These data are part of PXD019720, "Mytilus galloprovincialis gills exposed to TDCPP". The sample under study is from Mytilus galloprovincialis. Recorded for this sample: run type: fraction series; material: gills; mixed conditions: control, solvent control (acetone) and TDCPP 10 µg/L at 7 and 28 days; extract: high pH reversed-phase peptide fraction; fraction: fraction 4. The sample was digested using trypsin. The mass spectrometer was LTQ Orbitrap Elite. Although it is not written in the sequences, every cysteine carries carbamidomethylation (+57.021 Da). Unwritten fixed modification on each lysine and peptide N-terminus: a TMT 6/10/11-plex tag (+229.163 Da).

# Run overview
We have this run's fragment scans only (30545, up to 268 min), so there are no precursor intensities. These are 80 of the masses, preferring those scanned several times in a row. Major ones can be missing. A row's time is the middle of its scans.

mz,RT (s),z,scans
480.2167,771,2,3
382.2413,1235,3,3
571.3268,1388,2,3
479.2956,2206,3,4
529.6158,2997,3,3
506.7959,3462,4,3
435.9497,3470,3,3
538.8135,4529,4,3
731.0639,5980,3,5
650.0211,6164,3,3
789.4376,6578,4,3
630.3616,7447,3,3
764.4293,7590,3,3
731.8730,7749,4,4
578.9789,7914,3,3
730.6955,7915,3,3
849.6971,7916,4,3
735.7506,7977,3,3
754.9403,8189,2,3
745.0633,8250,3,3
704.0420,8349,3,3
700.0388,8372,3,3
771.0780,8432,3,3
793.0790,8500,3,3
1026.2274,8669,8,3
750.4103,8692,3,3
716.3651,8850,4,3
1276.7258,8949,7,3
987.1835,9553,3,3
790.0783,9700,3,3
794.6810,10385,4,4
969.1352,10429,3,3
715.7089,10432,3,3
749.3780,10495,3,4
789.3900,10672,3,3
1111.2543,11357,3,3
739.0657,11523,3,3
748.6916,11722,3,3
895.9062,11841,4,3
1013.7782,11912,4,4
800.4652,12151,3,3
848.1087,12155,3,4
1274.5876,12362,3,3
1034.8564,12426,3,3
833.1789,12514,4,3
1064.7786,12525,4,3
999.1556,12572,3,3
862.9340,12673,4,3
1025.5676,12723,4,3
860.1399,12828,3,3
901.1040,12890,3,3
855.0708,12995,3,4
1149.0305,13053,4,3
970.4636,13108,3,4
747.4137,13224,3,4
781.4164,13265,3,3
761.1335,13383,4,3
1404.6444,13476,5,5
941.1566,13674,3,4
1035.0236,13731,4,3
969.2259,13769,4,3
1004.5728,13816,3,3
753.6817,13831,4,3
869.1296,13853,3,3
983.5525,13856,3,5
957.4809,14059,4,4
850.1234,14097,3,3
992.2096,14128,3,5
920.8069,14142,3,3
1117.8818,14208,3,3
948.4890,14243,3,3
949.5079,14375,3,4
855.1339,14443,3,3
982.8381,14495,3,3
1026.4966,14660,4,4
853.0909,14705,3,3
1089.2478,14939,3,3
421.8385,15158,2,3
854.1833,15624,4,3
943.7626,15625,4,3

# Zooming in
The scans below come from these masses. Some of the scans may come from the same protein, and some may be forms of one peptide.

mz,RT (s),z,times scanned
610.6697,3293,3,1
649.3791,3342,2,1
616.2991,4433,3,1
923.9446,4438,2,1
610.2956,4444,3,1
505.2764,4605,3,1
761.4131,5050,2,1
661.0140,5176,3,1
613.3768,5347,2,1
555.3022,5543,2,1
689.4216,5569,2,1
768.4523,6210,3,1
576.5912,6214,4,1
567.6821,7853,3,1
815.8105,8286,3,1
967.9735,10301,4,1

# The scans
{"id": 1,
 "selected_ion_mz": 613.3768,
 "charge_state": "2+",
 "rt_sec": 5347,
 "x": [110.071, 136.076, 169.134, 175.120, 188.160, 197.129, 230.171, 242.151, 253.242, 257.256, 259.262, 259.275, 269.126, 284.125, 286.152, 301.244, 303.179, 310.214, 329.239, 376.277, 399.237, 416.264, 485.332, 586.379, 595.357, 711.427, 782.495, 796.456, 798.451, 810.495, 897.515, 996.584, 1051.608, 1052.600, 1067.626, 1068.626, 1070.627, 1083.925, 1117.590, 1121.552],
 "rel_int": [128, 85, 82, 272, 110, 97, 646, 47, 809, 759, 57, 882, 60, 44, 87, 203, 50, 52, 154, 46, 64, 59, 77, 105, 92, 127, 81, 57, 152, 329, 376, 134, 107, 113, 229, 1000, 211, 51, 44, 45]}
Labelled peaks: 175.120 = y1 | 303.179 = y2 | 416.264 = y3 | 798.451 = y7 | 897.515 = y8 | 329.239 = b1 | 485.332 = b3 | 711.427 = b5 | 810.495 = b6 | 286.152 = y2-NH3 | 399.237 = y3-NH3 | 595.357 = y5-NH3 | 301.244 = a1 | 284.125 = int(GEP) | 310.214 = int(PVI) | 230.171 = tag ion
Peptide call: VVGEPVIQR - confident

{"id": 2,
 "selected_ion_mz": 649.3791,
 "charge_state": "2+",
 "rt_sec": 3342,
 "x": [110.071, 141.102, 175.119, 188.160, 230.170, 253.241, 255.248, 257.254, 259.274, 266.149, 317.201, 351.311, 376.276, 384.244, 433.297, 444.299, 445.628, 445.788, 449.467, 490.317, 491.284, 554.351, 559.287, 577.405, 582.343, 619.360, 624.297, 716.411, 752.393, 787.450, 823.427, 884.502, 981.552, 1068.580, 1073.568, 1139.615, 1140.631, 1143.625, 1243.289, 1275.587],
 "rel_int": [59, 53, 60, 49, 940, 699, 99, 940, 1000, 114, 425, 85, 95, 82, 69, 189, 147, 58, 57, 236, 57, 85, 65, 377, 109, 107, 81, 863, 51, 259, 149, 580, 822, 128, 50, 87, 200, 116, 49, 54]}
Labelled peaks: 376.276 = y1 | 433.297 = y2 | 490.317 = y3 | 619.360 = y4 | 716.411 = y5 | 787.450 = y6 | 884.502 = y7 | 981.552 = y8 | 491.284 = y8²⁺ | 317.201 = b1 | 582.343 = b4 | 554.351 = a4 | 266.149 = int(PPA) | 230.170 = tag ion
Peptide call: SPPAPEGGK - confident

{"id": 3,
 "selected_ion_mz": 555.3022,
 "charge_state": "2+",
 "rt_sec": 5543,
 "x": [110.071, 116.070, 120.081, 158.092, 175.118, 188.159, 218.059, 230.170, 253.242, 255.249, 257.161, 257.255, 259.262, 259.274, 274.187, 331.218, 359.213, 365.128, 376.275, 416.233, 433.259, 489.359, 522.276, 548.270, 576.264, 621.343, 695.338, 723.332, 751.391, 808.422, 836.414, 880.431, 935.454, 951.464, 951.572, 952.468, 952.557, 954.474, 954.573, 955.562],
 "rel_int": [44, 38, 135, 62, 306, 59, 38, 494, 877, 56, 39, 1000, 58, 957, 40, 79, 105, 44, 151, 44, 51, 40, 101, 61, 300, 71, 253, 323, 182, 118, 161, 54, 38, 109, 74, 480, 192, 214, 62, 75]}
Labelled peaks: 175.118 = y1 | 274.187 = y2 | 751.391 = y6 | 359.213 = b1 | 416.233 = b2 | 576.264 = b3 | 723.332 = b4 | 836.414 = b5 | 158.092 = y1-NH3 | 257.161 = y2-NH3 | 331.218 = a1 | 548.270 = a3 | 695.338 = a4 | 808.422 = a5 | 365.128 = int(GCF) | 120.081 = immonium F | 230.170 = tag ion
Peptide call: EGCFLVR - probable

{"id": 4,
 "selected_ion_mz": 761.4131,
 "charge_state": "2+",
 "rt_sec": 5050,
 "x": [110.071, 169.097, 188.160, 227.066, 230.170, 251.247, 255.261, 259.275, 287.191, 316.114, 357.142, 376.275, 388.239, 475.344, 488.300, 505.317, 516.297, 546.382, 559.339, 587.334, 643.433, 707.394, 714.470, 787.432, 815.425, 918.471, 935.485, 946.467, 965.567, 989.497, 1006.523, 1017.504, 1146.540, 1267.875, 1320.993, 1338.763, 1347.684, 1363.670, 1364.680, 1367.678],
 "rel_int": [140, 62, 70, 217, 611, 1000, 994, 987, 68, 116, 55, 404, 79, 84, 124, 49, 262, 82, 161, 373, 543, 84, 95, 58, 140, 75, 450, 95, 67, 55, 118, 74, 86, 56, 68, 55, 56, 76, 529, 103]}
Labelled peaks: 376.275 = y1 | 505.317 = y2 | 707.394 = y4 | 935.485 = y6 | 1006.523 = y7 | 287.191 = b1 | 388.239 = b2 | 516.297 = b3 | 587.334 = b4 | 815.425 = b6 | 946.467 = b7 | 1017.504 = b8 | 1146.540 = b9 | 989.497 = y7-NH3 | 488.300 = a3 | 559.339 = a4 | 787.432 = a6 | 918.471 = a7 | 230.170 = tag ion
Peptide call: GTQAPMMAEK - confident

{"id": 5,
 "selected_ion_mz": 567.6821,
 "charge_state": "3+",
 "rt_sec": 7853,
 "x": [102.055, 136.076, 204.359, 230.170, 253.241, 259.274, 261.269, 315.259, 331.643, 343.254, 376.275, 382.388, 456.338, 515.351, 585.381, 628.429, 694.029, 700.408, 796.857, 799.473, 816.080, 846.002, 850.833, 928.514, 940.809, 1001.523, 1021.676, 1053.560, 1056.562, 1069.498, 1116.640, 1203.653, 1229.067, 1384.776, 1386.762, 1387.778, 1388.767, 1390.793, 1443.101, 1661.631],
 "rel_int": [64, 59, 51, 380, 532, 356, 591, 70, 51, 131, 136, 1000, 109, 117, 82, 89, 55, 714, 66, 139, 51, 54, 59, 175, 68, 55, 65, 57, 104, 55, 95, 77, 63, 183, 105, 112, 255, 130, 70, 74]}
Labelled peaks: 376.275 = y1 | 1116.640 = y7 | 343.254 = b1 | 456.338 = b2 | 585.381 = b3 | 700.408 = b4 | 799.473 = b5 | 928.514 = b6 | 1056.562 = b7 | 515.351 = y2-NH3 | 628.429 = y3-NH3 | 315.259 = a1 | 102.055 = immonium E | 230.170 = tag ion
Peptide call: LLEDVEQIRK - confident

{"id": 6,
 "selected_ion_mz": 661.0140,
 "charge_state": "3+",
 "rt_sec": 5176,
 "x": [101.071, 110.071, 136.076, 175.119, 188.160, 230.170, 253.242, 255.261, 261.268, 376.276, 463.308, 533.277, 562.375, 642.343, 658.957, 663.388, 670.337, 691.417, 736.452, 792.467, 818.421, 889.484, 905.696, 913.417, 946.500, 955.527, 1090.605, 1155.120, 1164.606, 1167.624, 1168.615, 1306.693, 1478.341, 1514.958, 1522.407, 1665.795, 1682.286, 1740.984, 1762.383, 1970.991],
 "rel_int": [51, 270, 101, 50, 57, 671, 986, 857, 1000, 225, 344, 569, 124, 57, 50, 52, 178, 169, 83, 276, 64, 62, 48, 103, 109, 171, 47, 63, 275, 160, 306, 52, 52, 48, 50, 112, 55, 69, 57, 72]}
Labelled peaks: 376.276 = y1 | 463.308 = y2 | 562.375 = y3 | 691.417 = y4 | 792.467 = y5 | 955.527 = y6 | 533.277 = b3 | 670.337 = b4 | 913.417 = b6 | 642.343 = a4 | 101.071 = immonium Q | 110.071 = immonium H | 136.076 = immonium Y | 230.170 = tag ion
Peptide call: TSDHQDLYTEVSK - confident

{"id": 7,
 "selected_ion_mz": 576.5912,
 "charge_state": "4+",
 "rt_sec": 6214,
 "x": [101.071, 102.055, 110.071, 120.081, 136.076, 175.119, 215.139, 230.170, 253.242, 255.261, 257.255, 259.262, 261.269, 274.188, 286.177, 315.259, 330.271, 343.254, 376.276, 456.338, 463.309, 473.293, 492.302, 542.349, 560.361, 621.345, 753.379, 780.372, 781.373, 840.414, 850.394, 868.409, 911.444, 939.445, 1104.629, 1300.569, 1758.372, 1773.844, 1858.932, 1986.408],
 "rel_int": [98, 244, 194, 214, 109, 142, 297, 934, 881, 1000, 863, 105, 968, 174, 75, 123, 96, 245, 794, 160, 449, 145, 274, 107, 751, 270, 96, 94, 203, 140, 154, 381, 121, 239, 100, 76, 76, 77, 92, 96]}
Labelled peaks: 376.276 = y1 | 463.309 = y2 | 560.361 = y3 | 343.254 = b1 | 456.338 = b2 | 542.349 = y3-H2O | 315.259 = a1 | 101.071 = immonium Q | 102.055 = immonium E | 230.170 = tag ion
Peptide call: IITSEKELQENPSK - probable

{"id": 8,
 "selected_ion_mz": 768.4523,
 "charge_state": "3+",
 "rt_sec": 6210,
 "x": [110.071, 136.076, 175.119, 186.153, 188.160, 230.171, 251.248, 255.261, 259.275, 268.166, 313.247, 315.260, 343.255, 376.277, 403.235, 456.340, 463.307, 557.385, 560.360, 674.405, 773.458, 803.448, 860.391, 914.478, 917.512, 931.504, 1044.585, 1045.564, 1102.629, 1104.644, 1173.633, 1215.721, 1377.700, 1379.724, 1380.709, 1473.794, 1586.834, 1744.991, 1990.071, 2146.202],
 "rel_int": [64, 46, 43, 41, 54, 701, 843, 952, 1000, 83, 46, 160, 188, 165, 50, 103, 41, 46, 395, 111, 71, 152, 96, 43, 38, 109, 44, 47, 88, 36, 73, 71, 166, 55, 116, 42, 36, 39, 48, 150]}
Same neutral mass as scan 7, at another charge and at about the same time. The peaks in common include scan 7's b1, b2, y1, y2 and y3.
Labelled peaks: 376.277 = y1 | 463.307 = y2 | 560.360 = y3 | 674.405 = y4 | 803.448 = y5 | 931.504 = y6 | 1044.585 = y7 | 1173.633 = y8 | 343.255 = b1 | 456.340 = b2 | 557.385 = b3 | 773.458 = b5 | 914.478 = y6-NH3 | 315.260 = a1 | 230.171 = tag ion
Peptide call: IITSEKELQENPSK - confident

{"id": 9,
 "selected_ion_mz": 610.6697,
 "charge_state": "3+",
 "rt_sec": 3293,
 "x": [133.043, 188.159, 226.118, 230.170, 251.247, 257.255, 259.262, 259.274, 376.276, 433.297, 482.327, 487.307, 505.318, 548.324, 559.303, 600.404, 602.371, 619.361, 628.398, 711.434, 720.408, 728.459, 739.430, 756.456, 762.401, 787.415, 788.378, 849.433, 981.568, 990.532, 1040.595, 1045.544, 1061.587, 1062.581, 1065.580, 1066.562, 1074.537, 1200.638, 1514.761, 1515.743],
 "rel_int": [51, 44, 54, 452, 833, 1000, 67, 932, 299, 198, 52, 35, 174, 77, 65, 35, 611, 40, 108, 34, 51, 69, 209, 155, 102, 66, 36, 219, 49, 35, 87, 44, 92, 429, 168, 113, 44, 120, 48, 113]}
Labelled peaks: 376.276 = y1 | 505.318 = y2 | 602.371 = y3 | 762.401 = y4 | 849.433 = y5 | 1074.537 = y7 | 628.398 = b3 | 756.456 = b4 | 981.568 = b6 | 487.307 = y2-H2O | 482.327 = b2-NH3 | 739.430 = b4-NH3 | 600.404 = a3 | 728.459 = a4 | 133.043 = immonium C(cam) | 230.170 = tag ion
Peptide call: RLEQPQSCPEK - confident

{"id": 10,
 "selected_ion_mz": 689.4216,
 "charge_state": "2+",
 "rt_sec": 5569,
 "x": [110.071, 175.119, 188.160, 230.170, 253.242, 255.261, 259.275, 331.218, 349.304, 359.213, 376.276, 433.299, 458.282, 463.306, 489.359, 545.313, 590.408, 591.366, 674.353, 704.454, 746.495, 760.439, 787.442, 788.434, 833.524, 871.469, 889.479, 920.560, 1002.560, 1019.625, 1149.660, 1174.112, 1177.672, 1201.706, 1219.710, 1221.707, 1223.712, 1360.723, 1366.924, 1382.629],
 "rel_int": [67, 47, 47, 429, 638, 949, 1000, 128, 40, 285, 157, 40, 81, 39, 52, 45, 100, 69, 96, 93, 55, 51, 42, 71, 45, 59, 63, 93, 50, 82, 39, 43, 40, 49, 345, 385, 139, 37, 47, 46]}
Labelled peaks: 376.276 = y1 | 489.359 = y2 | 590.408 = y3 | 746.495 = y5 | 833.524 = y6 | 920.560 = y7 | 1019.625 = y8 | 359.213 = b1 | 458.282 = b2 | 545.313 = b3 | 788.434 = b6 | 889.479 = b7 | 1002.560 = b8 | 871.469 = b7-H2O | 331.218 = a1 | 760.439 = a6 | 230.170 = tag ion
Peptide call: EVSSGVTLK - probable

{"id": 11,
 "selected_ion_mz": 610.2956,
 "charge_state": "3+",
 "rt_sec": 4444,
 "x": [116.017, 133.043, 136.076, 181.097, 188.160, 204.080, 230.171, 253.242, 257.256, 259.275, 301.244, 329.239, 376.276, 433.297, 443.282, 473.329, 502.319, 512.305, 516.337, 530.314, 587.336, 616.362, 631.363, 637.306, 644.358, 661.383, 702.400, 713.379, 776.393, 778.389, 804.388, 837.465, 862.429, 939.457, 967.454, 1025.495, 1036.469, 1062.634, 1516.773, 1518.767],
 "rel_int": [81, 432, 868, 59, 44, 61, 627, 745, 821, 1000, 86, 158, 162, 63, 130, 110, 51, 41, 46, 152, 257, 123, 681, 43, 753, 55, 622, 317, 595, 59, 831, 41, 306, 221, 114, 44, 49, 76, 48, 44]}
Labelled peaks: 376.276 = y1 | 433.297 = y2 | 516.337 = y3 | 631.363 = y4 | 702.400 = y5 | 862.429 = y6 | 1025.495 = y7 | 329.239 = b1 | 443.282 = b2 | 530.314 = b3 | 587.336 = b4 | 644.358 = b5 | 804.388 = b6 | 967.454 = b7 | 512.305 = b3-H2O | 301.244 = a1 | 502.319 = a3 | 616.362 = a5 | 776.393 = a6 | 939.457 = a7 | 133.043 = immonium C(cam) | 136.076 = immonium Y | 230.171 = tag ion
Peptide call: VNSGGCYCADT[-18.0106]GK - probable

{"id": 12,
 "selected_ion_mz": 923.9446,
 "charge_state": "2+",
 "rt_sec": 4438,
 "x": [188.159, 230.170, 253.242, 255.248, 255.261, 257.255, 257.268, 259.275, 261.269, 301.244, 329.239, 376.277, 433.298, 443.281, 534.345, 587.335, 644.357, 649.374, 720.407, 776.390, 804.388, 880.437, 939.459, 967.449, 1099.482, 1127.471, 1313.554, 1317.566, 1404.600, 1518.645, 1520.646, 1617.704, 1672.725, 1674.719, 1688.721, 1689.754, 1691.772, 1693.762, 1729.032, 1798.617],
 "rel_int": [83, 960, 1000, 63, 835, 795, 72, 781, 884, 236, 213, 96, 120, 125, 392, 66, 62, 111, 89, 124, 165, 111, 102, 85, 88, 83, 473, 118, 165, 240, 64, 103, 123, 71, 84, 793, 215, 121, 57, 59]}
Compared with scan 11, the neutral mass is about 18.01 Da heavier. The peaks in common include scan 11's b1, b2, b4, b5, b6, b7, y1 and y2. Shifted by that mass: that scan's y3 to 534.345, y4 to 649.374, y5 to 720.407, y6 to 880.437.
Labelled peaks: 376.277 = y1 | 433.298 = y2 | 534.345 = y3 | 649.374 = y4 | 720.407 = y5 | 880.437 = y6 | 1317.566 = y10 | 1404.600 = y11 | 1518.645 = y12 | 329.239 = b1 | 443.281 = b2 | 587.335 = b4 | 644.357 = b5 | 804.388 = b6 | 967.449 = b7 | 1127.471 = b8 | 1313.554 = b10 | 301.244 = a1 | 776.390 = a6 | 939.459 = a7 | 1099.482 = a8 | 230.170 = tag ion
Peptide call: VNSGGCYCADTGK - confident

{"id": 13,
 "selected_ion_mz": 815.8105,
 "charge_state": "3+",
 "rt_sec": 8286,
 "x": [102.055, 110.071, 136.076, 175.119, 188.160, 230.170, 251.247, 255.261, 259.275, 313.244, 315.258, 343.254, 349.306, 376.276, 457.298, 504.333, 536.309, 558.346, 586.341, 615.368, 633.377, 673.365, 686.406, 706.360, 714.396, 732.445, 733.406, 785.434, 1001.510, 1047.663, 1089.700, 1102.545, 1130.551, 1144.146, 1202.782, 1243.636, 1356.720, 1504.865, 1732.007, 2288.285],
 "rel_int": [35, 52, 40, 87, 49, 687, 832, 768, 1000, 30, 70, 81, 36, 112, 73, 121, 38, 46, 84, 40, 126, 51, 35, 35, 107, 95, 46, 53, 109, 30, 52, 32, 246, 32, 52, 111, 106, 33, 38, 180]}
Labelled peaks: 376.276 = y1 | 504.333 = y2 | 633.377 = y3 | 732.445 = y4 | 1089.700 = y5 | 1202.782 = y6 | 343.254 = b1 | 457.298 = b2 | 586.341 = b3 | 714.396 = b4 | 785.434 = b5 | 1001.510 = b7 | 1130.551 = b8 | 1243.636 = b9 | 1356.720 = b10 | 615.368 = y3-H2O | 315.258 = a1 | 558.346 = a3 | 686.406 = a4 | 102.055 = immonium E | 230.170 = tag ion
Peptide call: LNEQASEEILKVEQK - confident

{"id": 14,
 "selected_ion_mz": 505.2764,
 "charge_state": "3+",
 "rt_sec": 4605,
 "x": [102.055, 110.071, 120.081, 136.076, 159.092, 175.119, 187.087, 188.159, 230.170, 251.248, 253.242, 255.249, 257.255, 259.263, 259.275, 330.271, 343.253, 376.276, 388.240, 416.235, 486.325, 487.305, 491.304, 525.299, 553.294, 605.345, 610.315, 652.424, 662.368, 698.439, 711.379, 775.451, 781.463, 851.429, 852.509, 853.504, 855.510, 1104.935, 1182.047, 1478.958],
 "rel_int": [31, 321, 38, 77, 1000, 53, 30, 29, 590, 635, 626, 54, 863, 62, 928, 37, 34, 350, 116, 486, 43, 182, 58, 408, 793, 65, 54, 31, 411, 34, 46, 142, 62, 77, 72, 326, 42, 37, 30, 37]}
Labelled peaks: 376.276 = y1 | 491.304 = y2 | 605.345 = y3 | 662.368 = y4 | 775.451 = y5 | 416.235 = b2 | 553.294 = b3 | 388.240 = a2 | 525.299 = a3 | 102.055 = immonium E | 110.071 = immonium H | 159.092 = immonium W | 230.170 = tag ion
Peptide call: GEHWLGNDK - confident

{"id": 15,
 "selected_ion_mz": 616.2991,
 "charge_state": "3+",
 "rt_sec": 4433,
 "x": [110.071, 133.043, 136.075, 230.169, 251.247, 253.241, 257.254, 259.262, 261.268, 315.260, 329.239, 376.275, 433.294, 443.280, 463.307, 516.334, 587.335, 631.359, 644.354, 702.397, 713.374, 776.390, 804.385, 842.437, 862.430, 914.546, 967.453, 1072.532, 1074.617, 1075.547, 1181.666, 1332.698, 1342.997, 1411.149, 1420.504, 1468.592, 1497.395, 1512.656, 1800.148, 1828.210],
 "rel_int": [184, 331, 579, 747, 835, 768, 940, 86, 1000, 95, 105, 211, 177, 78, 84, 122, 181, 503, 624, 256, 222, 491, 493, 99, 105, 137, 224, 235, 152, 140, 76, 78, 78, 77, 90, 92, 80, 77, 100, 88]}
Same neutral mass as scan 12, in a different charge state and at about the same time. Shared peaks include scan 12's b1, b2, b4, b5, b6, b7, y1 and y2.
Labelled peaks: 376.275 = y1 | 433.294 = y2 | 329.239 = b1 | 443.280 = b2 | 587.335 = b4 | 644.354 = b5 | 804.385 = b6 | 967.453 = b7 | 516.334 = y3-H2O | 631.359 = y4-H2O | 702.397 = y5-H2O | 862.430 = y6-H2O | 776.390 = a6 | 133.043 = immonium C(cam) | 136.075 = immonium Y | 230.169 = tag ion
Peptide call: VNSGGCYCADTGK - confident

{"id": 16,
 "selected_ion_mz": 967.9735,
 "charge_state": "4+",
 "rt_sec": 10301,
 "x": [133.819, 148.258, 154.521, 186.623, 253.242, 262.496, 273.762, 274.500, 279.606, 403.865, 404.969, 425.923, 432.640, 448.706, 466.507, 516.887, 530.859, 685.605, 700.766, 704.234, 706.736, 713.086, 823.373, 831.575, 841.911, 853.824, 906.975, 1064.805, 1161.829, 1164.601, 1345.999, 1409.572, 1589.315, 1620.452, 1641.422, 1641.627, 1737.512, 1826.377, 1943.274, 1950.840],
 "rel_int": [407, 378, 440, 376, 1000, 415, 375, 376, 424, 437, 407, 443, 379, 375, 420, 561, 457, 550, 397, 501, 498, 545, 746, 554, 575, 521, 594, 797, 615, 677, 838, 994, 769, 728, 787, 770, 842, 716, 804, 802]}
Labelled peaks: no ion series assigned
Peptide call: none found

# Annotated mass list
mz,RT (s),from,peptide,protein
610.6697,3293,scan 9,RLEQPQSCPEK,Tyrosine-protein kinase (A0A8B6GTZ4)
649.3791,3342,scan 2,SPPAPEGGK,Tyrosine-protein kinase (A0A8B6GTZ4)
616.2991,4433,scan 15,VNSGGCYCADTGK,C1q domain-containing protein (A0A8B6BRR3)
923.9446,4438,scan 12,VNSGGCYCADTGK,C1q domain-containing protein (A0A8B6BRR3)
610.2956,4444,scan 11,VNSGGCYCADT[-18.0106]GK,C1q domain-containing protein (A0A8B6BRR3)
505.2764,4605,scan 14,GEHWLGNDK,a variant or close relative of FREP2
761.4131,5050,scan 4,GTQAPMMAEK,Adenylate kinase (A0A8B6GKD6)
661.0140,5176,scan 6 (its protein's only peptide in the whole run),TSDHQDLYTEVSK,Uncharacterized protein (A0A8B6GGX9) (rests on one peptide)
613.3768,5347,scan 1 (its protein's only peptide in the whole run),VVGEPVIQR,Uncharacterized protein (A0A8B6CSW2) (rests on one peptide)
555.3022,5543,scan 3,EGCFLVR,Tyrosine-protein kinase (A0A8B6GTZ4)
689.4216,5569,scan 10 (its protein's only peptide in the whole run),EVSSGVTLK,Blast:Frizzled-1 (A0A8B6DAZ0) (rests on one peptide)
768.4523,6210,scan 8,IITSEKELQENPSK,Protein dpy-30 homolog (A0A8B6BZA3)
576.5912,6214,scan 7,IITSEKELQENPSK,Protein dpy-30 homolog (A0A8B6BZA3)
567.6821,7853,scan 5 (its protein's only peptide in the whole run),LLEDVEQIRK,Uncharacterized protein (A0A8B6HT71) (rests on one peptide)
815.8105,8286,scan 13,LNEQASEEILKVEQK,Template-activating factor I (A0A8B6HGW7)
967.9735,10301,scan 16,not assigned,-

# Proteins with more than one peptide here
- Scans 2, 3 and 9: 3 peptides of Tyrosine-protein kinase (MGAL_10B061518, A0A8B6GTZ4). These scans cover residues 270-276, 351-359 and 594-604 of its 645 residues.